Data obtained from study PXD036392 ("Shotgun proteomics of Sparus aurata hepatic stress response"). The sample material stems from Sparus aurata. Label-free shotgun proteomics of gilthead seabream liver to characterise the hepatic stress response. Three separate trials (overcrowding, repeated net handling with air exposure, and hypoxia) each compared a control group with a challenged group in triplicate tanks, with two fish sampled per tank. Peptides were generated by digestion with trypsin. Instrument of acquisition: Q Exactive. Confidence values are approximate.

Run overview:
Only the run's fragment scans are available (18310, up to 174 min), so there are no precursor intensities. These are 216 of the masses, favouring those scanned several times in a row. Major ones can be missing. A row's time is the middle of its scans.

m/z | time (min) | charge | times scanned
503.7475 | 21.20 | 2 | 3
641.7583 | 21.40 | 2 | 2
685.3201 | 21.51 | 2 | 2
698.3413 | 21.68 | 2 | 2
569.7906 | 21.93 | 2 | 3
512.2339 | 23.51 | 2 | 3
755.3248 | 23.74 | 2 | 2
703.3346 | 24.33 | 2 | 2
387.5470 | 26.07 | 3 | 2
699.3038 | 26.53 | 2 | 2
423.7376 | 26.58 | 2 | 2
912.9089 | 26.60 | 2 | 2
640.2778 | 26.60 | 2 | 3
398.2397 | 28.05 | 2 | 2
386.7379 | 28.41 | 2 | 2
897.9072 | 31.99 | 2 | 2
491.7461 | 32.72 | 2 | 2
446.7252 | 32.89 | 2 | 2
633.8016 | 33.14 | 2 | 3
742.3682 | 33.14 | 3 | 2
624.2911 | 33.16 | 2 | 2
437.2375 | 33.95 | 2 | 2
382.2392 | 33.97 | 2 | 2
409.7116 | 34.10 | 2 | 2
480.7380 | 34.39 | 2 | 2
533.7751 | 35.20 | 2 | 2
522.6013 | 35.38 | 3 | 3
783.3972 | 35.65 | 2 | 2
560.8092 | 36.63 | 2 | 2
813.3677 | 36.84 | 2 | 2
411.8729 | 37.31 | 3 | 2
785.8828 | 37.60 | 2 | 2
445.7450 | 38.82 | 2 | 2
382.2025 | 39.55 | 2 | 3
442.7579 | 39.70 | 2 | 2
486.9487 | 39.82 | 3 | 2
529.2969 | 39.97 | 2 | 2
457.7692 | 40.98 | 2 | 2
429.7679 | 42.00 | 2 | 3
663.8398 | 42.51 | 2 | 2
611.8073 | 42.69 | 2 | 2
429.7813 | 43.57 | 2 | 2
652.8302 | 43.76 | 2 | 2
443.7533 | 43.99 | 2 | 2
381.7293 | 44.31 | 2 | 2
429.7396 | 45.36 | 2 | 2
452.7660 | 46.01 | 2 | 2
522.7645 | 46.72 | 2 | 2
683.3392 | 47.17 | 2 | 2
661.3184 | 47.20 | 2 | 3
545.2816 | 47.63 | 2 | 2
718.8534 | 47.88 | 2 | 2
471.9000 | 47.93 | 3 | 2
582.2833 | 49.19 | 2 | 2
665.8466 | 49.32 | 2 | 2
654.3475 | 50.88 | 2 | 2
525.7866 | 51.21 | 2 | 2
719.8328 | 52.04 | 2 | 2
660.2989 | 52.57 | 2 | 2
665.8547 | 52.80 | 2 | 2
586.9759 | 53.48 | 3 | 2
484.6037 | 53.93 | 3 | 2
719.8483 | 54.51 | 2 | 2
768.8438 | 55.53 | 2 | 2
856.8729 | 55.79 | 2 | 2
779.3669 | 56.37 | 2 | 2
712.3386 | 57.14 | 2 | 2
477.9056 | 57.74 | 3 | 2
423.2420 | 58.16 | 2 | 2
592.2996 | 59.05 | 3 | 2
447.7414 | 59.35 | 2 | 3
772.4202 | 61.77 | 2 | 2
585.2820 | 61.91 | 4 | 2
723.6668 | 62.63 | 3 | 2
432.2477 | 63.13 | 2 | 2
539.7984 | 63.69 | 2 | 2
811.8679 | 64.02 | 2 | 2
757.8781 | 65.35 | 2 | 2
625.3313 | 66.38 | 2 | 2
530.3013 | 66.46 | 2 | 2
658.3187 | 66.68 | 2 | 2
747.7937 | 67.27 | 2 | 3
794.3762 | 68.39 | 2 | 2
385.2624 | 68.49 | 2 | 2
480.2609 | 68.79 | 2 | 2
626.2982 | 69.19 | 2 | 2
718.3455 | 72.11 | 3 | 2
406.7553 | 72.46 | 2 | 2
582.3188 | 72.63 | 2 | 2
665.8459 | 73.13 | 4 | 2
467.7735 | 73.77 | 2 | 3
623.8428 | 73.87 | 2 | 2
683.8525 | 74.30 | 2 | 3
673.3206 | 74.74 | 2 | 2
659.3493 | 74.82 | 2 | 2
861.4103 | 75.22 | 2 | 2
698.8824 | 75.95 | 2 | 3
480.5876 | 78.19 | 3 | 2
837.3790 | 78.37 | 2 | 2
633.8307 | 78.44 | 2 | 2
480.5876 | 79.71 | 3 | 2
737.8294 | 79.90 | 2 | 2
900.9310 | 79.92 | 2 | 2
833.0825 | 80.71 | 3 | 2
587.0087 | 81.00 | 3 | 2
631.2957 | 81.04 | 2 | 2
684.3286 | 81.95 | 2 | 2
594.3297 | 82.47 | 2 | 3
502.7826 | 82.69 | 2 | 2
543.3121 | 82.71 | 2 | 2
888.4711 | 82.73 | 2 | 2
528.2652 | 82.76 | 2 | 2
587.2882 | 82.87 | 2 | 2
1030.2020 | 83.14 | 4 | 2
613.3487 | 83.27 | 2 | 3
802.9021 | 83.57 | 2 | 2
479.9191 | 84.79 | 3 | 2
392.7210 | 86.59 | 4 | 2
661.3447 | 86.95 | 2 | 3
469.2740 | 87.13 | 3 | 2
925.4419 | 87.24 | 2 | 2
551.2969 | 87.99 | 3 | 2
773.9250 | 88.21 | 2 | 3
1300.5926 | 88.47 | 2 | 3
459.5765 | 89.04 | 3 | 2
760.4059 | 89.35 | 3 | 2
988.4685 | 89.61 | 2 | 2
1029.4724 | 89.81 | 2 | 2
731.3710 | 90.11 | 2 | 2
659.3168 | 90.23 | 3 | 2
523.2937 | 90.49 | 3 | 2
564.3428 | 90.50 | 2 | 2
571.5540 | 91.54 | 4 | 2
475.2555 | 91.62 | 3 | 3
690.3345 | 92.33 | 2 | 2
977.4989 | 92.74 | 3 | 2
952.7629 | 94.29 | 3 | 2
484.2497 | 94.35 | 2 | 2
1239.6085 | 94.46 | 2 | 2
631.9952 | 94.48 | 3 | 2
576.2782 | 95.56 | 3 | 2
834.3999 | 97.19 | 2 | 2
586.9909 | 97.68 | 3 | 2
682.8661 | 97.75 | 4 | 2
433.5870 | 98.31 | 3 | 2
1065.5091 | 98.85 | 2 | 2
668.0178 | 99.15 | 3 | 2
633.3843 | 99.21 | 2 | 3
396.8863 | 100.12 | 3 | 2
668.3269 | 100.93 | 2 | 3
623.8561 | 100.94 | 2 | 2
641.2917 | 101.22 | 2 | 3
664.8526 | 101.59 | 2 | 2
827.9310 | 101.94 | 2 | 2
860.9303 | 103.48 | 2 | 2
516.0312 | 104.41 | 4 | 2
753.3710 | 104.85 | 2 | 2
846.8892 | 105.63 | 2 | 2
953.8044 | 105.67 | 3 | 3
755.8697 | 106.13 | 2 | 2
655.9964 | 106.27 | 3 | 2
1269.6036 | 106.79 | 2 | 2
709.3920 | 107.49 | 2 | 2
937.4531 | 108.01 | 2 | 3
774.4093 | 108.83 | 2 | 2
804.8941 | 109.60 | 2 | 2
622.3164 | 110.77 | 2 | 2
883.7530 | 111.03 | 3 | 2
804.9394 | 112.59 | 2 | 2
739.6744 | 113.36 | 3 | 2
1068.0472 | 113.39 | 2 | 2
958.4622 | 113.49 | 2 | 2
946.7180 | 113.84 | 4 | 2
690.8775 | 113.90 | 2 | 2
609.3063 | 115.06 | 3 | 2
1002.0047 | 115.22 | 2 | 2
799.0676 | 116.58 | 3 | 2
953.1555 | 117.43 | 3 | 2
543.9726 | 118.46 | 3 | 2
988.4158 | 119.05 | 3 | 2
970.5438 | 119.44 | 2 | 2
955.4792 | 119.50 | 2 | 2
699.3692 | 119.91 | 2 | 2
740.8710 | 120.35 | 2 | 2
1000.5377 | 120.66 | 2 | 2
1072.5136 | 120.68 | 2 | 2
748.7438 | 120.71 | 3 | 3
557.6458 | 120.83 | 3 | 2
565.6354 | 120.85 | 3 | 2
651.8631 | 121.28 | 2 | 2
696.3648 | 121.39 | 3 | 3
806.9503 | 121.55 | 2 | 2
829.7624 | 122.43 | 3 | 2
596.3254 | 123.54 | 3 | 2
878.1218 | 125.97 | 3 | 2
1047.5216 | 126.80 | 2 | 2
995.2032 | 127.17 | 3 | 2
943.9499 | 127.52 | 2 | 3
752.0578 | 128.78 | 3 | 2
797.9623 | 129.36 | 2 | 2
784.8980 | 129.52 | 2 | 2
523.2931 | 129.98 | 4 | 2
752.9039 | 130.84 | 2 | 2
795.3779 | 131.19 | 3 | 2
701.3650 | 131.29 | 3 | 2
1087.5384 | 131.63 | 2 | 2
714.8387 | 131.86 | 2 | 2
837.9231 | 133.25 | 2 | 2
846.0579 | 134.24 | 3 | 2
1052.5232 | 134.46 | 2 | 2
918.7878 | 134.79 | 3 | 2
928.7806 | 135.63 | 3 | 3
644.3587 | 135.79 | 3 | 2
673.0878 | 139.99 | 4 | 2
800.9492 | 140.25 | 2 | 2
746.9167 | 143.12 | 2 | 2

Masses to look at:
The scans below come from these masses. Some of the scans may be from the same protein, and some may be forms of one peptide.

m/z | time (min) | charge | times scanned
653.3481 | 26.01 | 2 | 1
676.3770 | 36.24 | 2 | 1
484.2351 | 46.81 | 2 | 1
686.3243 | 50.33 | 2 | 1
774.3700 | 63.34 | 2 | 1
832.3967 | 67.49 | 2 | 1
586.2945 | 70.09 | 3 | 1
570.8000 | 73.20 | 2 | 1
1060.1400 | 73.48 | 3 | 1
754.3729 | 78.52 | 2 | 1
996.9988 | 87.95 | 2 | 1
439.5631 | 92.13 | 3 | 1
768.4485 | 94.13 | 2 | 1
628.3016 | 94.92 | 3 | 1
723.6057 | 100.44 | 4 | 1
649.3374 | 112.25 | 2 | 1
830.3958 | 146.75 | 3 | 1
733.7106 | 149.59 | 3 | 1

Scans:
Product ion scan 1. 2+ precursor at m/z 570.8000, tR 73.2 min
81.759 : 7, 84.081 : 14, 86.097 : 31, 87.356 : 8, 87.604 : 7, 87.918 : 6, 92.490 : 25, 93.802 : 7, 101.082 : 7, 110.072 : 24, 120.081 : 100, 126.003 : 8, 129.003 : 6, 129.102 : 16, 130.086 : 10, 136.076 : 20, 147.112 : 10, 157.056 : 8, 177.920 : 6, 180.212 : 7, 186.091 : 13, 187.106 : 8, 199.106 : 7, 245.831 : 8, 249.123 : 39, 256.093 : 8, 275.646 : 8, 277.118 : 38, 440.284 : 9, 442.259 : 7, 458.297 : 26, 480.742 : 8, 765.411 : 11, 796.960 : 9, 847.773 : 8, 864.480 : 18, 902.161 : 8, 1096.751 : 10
Ion assignments: {"y1 +K": 147.11, "y4 +PTI": 458.30, "y7 +SGY": 765.41, "y8 +V": 864.48, "b2 +FE": 277.12, "y1-18": 129.10, "y1-17": 130.09, "y4-18": 440.28, "a2": 249.12, "internal VS": 187.11, "internal PT": 199.11, "imm K-17": 84.08, "imm L/I": 86.10, "imm F": 120.08, "imm Y": 136.08}
Peptide candidates: {"FEVSGYPTIK": "fairly high, 90%"}

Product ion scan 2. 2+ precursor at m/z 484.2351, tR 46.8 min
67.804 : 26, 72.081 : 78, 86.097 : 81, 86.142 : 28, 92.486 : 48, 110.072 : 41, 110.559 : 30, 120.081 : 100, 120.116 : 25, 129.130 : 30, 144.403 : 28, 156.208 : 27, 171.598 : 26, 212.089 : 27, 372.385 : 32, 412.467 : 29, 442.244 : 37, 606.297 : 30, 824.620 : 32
Ion assignments: {"y5": 606.30, "imm V": 72.08, "imm F": 120.08}
Peptide candidates: {"VFDYNGPR": "low, 60%"}

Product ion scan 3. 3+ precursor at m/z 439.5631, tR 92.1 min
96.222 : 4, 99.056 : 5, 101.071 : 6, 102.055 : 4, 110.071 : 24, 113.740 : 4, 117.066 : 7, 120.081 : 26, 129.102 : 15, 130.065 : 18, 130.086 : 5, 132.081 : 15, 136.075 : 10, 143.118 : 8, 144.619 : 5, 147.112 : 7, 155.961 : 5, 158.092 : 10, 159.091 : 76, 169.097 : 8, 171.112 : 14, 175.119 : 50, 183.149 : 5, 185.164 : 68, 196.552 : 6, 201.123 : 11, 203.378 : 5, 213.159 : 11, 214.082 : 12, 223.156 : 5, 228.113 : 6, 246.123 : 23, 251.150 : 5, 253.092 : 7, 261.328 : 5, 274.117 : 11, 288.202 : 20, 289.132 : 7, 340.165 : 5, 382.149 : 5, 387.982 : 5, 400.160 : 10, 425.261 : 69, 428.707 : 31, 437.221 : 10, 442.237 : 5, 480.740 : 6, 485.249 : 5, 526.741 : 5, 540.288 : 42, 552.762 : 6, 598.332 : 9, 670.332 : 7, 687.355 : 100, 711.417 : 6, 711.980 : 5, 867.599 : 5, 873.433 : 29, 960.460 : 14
Ion assignments: {"y1 +R": 175.12, "y2 +I": 288.20, "y3 +H": 425.26, "y4 +D": 540.29, "y5 +F": 687.36, "y6 +W": 873.43, "y6(2+)": 437.22, "y7 +S": 960.46, "y7(2+)": 480.74, "y9(2+) +GS": 552.76, "b2 +VL": 213.16, "y1-17": 158.09, "y5-17": 670.33, "y6-17(2+)": 428.71, "a2": 185.16, "internal LG-28": 143.12, "internal LG": 171.11, "internal HI-28": 223.16, "internal SW-28": 246.12, "internal HI": 251.15, "internal DH": 253.09, "internal SW": 274.12, "internal FDH": 400.16, "imm H": 110.07, "imm F": 120.08, "imm W": 159.09}
Peptide candidates: {"VLGSSWFDHIR": "high, 99%"}

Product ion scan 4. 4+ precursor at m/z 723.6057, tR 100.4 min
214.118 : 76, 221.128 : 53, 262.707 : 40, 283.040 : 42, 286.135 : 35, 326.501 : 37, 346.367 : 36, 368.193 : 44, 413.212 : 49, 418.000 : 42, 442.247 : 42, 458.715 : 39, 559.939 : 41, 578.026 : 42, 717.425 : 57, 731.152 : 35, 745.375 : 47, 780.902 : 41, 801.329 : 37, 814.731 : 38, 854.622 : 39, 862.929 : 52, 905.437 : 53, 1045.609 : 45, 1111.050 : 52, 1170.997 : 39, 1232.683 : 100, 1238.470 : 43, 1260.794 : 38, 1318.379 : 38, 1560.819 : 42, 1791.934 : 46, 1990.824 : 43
Ion assignments: {"y13(2+)": 745.38, "y14 +A": 1560.82, "y14(2+)": 780.90, "b5": 413.21}
Peptide candidates: {"AGANVMQTFTFYASDDKLENRGQSLK": "low, 60%"}

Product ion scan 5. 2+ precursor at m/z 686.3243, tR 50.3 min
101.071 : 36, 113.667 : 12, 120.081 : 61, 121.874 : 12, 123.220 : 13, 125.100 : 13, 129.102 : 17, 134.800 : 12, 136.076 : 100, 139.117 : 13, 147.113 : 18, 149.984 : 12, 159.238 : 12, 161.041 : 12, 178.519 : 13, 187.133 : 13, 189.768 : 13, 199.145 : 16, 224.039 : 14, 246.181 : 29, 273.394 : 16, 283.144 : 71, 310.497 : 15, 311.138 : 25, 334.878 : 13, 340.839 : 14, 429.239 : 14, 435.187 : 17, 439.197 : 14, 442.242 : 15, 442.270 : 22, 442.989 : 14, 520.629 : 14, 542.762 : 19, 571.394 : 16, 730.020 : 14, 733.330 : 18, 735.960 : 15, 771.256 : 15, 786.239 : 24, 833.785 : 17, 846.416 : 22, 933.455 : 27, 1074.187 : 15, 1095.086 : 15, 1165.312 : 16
Ion assignments: {"y1 +K": 147.11, "y2 +V": 246.18, "y6": 733.33, "y7 +L": 846.42, "y8 +S": 933.46, "b2 +FY": 311.14, "b3 +Q": 439.20, "y1-18": 129.10, "a2": 283.14, "imm Q": 101.07, "imm F": 120.08, "imm Y": 136.08}
Peptide candidates: {"FYQSLEENDVK": "high, 99%"}

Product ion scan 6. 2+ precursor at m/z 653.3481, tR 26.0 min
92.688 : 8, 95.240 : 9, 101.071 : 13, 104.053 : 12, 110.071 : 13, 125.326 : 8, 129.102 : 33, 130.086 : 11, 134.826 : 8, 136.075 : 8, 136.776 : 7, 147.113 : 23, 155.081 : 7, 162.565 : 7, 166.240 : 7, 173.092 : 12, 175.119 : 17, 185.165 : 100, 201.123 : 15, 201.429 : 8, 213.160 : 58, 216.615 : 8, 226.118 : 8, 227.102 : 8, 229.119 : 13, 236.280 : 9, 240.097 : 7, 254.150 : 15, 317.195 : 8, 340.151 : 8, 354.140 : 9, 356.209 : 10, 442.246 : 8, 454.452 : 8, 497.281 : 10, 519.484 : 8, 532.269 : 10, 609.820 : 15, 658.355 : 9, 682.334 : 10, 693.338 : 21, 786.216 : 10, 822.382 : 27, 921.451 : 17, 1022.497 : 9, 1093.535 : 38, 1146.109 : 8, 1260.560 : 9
Ion assignments: {"y1 +K": 147.11, "y6": 693.34, "y7 +E": 822.38, "y8 +V": 921.45, "y9 +T": 1022.50, "y10 +A": 1093.54, "b2 +IV": 213.16, "y1-18": 129.10, "y1-17": 130.09, "a2": 185.17, "internal AT-18": 155.08, "internal AT": 173.09, "internal TV": 201.12, "internal VE": 229.12, "imm Q": 101.07}
Peptide candidates: {"IVATVETQSETK": "high, 99%"}

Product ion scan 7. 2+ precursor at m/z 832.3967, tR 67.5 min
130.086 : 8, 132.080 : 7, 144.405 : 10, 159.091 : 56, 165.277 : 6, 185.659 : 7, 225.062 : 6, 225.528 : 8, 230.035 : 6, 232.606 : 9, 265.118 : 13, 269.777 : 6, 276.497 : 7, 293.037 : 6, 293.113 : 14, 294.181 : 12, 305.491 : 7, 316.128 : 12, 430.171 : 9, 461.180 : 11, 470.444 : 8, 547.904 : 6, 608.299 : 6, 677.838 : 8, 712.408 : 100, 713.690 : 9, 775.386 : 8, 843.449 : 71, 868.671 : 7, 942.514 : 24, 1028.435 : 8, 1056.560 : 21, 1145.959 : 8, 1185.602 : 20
Ion assignments: {"y7": 712.41, "y8 +M": 843.45, "y9 +V": 942.51, "y10 +N": 1056.56, "y11 +E": 1185.60, "b2 +EY": 293.11, "y1-17": 130.09, "b3-18": 461.18, "a2": 265.12, "internal WE": 316.13, "internal WEN": 430.17, "imm W": 159.09}
Peptide candidates: {"EYWENVMPASGRPK": "fairly high, 90%"}

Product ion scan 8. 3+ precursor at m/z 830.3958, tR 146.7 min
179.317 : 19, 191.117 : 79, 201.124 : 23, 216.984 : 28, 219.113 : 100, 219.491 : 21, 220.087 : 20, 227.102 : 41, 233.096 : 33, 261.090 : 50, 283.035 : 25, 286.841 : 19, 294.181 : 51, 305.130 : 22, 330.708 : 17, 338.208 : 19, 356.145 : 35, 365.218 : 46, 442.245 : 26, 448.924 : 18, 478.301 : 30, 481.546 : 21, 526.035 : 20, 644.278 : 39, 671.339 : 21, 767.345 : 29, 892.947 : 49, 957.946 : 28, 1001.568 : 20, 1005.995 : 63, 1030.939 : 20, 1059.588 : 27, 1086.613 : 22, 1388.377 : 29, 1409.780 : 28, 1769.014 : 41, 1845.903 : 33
Ion assignments: {"y2 +FK": 294.18, "y3 +A": 365.22, "y4 +I": 478.30, "y12": 1409.78, "y15(2+) +EMD": 892.95, "y17(2+) +PE": 1006.00, "b2 +FA": 219.11, "a2": 191.12, "internal EPE": 356.15}
Peptide candidates: {"FAMEPEEMDSDVLRDFVIAFK": "fairly high, 90%"}

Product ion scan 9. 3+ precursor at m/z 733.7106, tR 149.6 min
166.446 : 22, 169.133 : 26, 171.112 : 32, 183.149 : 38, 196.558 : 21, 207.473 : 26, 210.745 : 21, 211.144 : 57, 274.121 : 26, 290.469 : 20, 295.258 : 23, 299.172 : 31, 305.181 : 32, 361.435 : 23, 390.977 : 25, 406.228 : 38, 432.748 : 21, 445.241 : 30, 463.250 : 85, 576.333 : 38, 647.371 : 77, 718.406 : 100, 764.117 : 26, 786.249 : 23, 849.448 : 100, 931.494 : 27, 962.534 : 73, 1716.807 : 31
Ion assignments: {"y3 +ASK": 305.18, "y4 +T": 406.23, "y5 +G": 463.25, "y6 +I": 576.33, "y7 +A": 647.37, "y8 +A": 718.41, "y9 +M": 849.45, "y10 +I": 962.53, "b2 +VA": 171.11, "b3 +Q": 299.17, "y5-18": 445.24, "internal PL-28": 183.15, "internal PL": 211.14, "internal MAA": 274.12}
Peptide candidates: {"VAQMASYFEPLIMAAIGTASK": "high, 99%"}

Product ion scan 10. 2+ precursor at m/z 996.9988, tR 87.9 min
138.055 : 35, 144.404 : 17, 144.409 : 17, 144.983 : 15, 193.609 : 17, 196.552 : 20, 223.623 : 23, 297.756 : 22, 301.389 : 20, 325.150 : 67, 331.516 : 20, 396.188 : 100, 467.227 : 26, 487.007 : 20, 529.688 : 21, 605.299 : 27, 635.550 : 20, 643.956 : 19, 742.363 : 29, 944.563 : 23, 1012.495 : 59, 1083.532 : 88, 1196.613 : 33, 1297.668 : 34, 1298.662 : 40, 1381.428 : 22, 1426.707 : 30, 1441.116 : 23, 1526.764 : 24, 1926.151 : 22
Ion assignments: {"y6": 605.30, "y7 +H": 742.36, "y10 +AAQ": 1012.50, "y11 +A": 1083.53, "y12 +I": 1196.61, "y13 +T": 1297.67, "y15 +TQ": 1526.76, "b4": 325.15, "b5 +A": 396.19, "b6 +A": 467.23, "y13 isotope": 1298.66}
Peptide candidates: {"[-17.0265]-QAAAAATQTIAAAQHAASSNR": "fairly high, 90%"}

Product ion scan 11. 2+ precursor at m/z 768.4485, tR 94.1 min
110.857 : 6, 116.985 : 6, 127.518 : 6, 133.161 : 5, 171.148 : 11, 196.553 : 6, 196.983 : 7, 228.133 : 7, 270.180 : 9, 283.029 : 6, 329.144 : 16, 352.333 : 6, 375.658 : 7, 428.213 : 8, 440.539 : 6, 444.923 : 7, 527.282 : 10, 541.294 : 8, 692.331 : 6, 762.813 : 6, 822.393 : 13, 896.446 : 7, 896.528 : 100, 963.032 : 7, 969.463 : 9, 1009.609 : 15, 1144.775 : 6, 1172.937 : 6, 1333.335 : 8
Ion assignments: {"y8": 896.53, "y9 +I": 1009.61, "b3 +VVA": 270.18, "b5 +EQ": 527.28, "a2": 171.15, "internal VQ": 228.13, "internal AEQ": 329.14, "internal VAEQ": 428.21}
Peptide candidates: {"VVAEQIPQLVQGVR": "low, 60%"}

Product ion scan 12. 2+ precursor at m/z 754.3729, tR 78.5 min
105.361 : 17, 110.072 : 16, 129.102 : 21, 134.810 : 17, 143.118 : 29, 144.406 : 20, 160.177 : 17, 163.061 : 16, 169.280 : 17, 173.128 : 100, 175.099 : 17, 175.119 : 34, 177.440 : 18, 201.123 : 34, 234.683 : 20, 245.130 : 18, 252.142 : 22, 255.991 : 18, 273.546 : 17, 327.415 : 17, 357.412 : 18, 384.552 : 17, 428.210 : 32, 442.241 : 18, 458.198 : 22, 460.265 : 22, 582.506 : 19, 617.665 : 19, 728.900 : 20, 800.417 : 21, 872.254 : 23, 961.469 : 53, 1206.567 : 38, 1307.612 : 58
Ion assignments: {"y1 +R": 175.12, "y3 +VW": 460.27, "y8": 961.47, "y11 +GST": 1206.57, "y12 +T": 1307.61, "b2 +TV": 201.12, "b5-18": 428.21, "a2": 173.13}
Peptide candidates: {"TVTGSTGDSLEVWR": "fairly high, 90%"}

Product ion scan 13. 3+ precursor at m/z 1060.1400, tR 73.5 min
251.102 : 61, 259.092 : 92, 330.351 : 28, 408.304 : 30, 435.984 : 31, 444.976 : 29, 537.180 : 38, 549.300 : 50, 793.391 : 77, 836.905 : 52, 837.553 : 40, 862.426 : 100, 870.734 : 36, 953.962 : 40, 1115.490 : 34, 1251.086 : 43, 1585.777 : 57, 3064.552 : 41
Ion assignments: {"y5": 549.30, "y8 +PTD": 862.43, "y15": 1585.78, "y15(2+)": 793.39, "y16(2+) +S": 836.91, "y18(2+) +SF": 953.96}
Peptide candidates: {"ESSSSSNGSFSSQSFSPISTTSHPTDSISSR": "low, 60%"}

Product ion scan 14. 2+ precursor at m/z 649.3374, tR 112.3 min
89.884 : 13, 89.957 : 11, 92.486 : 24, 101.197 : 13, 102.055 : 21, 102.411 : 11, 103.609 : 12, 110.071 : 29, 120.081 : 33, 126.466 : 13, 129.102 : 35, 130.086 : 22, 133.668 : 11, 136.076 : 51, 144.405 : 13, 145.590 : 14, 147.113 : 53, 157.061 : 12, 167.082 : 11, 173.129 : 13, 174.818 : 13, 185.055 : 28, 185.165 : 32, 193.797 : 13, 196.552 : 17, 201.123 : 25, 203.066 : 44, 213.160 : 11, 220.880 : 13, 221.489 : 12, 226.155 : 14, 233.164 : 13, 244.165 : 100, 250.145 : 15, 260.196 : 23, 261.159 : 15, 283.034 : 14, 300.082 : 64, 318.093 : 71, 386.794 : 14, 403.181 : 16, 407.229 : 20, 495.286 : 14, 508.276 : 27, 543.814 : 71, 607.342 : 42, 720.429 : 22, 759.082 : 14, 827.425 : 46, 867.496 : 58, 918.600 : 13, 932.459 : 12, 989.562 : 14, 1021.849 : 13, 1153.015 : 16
Ion assignments: {"y1 +K": 147.11, "y2 +P": 244.17, "y3 +Y": 407.23, "y4 +T": 508.28, "y5 +V": 607.34, "y6 +L": 720.43, "y7 +F": 867.50, "b2 +DS": 203.07, "b3 +D": 318.09, "y1-18": 129.10, "y1-17": 130.09, "y2-18": 226.16, "b2-18": 185.06, "b3-18": 300.08, "internal VT-28": 173.13, "internal LV-28": 185.17, "internal VT": 201.12, "internal LV": 213.16, "internal IF-28": 233.16, "internal IF": 261.16, "imm F": 120.08, "imm Y": 136.08}
Peptide candidates: {"DSDIFLVTYPK": "high, 99%"}

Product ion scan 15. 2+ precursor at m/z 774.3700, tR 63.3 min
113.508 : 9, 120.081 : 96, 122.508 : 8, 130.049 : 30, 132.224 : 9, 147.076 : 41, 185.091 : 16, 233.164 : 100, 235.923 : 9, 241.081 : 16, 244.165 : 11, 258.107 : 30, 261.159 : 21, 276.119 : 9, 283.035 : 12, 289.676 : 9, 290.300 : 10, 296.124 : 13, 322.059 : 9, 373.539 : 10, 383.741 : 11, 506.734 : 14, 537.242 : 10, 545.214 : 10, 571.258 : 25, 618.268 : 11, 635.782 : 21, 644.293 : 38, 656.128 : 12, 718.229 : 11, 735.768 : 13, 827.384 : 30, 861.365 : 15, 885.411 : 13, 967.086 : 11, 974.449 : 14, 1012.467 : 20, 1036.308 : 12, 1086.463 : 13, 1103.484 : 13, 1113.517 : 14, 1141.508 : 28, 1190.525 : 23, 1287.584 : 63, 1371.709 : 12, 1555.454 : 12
Ion assignments: {"y1 +Q": 147.08, "y2 +E": 276.12, "y7": 861.37, "y8 +L": 974.45, "y9 +E": 1103.48, "y10 +S": 1190.53, "y11 +P": 1287.58, "y11(2+)": 644.29, "b2 +FL": 261.16, "y1-17": 130.05, "y2-18": 258.11, "y9-17": 1086.46, "y11-17(2+)": 635.78, "a2": 233.16, "internal PS": 185.09, "imm F": 120.08}
Peptide candidates: {"FLPSELREDGQEQ": "high, 99%"}

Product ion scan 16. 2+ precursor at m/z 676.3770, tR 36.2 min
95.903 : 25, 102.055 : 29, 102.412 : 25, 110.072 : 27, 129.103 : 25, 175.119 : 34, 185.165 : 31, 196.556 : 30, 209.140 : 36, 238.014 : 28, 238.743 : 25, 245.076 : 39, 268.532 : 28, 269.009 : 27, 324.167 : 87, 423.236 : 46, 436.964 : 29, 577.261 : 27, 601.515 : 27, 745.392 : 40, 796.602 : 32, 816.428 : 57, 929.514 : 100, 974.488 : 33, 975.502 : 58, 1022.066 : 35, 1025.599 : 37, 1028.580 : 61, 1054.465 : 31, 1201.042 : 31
Ion assignments: {"y1 +R": 175.12, "y7": 745.39, "y8 +A": 816.43, "y9 +L": 929.51, "y10 +V": 1028.58, "b3 +VSH": 324.17, "b4 +V": 423.24, "imm H": 110.07}
Peptide candidates: {"VSHVLASLQAGNR": "fairly high, 90%"}

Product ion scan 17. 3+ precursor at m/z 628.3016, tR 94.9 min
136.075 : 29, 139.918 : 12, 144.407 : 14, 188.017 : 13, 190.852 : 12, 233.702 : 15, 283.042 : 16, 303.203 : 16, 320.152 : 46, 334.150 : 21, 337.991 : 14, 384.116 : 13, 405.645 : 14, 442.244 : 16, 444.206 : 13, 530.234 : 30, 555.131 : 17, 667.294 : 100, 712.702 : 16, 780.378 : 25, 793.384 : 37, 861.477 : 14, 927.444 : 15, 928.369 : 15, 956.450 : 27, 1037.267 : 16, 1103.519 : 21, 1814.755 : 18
Ion assignments: {"y3 +VGK": 303.20, "y8": 793.38, "y9 +Y": 956.45, "y10 +F": 1103.52, "b4": 530.23, "b5 +H": 667.29, "b5(2+)": 334.15, "b6 +I": 780.38, "b7 +F": 927.44, "imm Y": 136.08}
Peptide candidates: {"[-17.0265]-QRFDHIFYTGNSMVGK": "fairly high, 90%"}

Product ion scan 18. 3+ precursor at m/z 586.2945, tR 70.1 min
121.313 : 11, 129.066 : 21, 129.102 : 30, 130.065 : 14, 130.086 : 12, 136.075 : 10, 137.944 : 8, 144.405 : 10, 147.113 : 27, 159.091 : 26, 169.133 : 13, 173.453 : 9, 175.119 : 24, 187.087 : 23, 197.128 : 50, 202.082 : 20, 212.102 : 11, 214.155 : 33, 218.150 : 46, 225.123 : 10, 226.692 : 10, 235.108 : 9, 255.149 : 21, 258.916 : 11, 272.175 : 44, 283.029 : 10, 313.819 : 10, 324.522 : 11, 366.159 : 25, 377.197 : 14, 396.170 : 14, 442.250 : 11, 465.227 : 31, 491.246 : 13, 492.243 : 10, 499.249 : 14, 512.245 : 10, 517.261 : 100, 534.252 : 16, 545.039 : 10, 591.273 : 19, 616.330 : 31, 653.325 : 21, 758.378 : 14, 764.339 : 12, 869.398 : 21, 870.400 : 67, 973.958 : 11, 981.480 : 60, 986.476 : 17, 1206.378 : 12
Ion assignments: {"y1 +K": 147.11, "y2 +A": 218.15, "y5 +PSD": 517.26, "y6 +V": 616.33, "y7(2+) +H": 377.20, "y9 +PM": 981.48, "y9(2+)": 491.25, "y1-18": 129.10, "y1-17": 130.09, "y5-18": 499.25, "b2-17": 225.12, "b5-18": 512.25, "b9-18": 986.48, "a2": 214.16, "internal PMH": 366.16, "internal VPMH": 465.23}
Peptide candidates: {"QLSNSFVPMHVPSDAK": "fairly high, 90%"}

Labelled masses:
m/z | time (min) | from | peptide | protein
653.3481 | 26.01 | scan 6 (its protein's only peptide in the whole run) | IVATVETQSETK | rftn1 (rests on one peptide)
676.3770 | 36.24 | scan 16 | VSHVLASLQAGNR | TLN1
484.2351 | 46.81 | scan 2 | VFDYNGPR (uncertain) | PDIA4, if the peptide is right
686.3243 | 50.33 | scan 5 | FYQSLEENDVK | MANF
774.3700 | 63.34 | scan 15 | FLPSELREDGQEQ | TLN1
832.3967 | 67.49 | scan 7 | EYWENVMPASGRPK | BHMT
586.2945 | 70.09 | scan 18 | QLSNSFVPMHVPSDAK | Ependymin-like 1 (A0A671VR30)
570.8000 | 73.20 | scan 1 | FEVSGYPTIK | PDIA4
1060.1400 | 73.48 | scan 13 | ESSSSSNGSFSSQSFSPISTTSHPTDSISSR (uncertain) | ppp1r13l, if the peptide is right
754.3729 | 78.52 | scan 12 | TVTGSTGDSLEVWR | OPLAH
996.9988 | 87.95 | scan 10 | [-17.0265]-QAAAAATQTIAAAQHAASSNR | TLN1
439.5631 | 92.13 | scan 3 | VLGSSWFDHIR | a variant or close relative of Sulfotransferase (A0A671Z0U9)
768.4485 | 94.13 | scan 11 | VVAEQIPQLVQGVR (uncertain) | TLN1, if the peptide is right
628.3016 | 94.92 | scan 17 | [-17.0265]-QRFDHIFYTGNSMVGK | aldh3a2b
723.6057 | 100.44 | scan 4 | AGANVMQTFTFYASDDKLENRGQSLK (uncertain) | BHMT, if the peptide is right
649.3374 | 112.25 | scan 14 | DSDIFLVTYPK | Sulfotransferase (A0A671Z0U9)
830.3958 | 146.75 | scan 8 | FAMEPEEMDSDVLRDFVIAFK | PDIA4
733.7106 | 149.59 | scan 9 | VAQMASYFEPLIMAAIGTASK | TLN1

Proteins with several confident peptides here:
- Scans 1 and 8: 2 peptides of Protein disulfide-isomerase A4 (PDIA4, A0A671WKI0). These scans cover residues 127-136 and 481-501 of its 640 residues. Scan 2 may belong here too.
- Scans 3 and 14: 2 peptides of Sulfotransferase (LOC115575714, A0A671Z0U9) or of its close relatives.
- Scans 9, 10, 15 and 16: 4 peptides of Talin 1 (TLN1, A0A671YDV1). These scans cover residues 926-946, 1733-1753, 1962-1974 and 2532-2544 of its 2544 residues. Scan 11 may belong here too.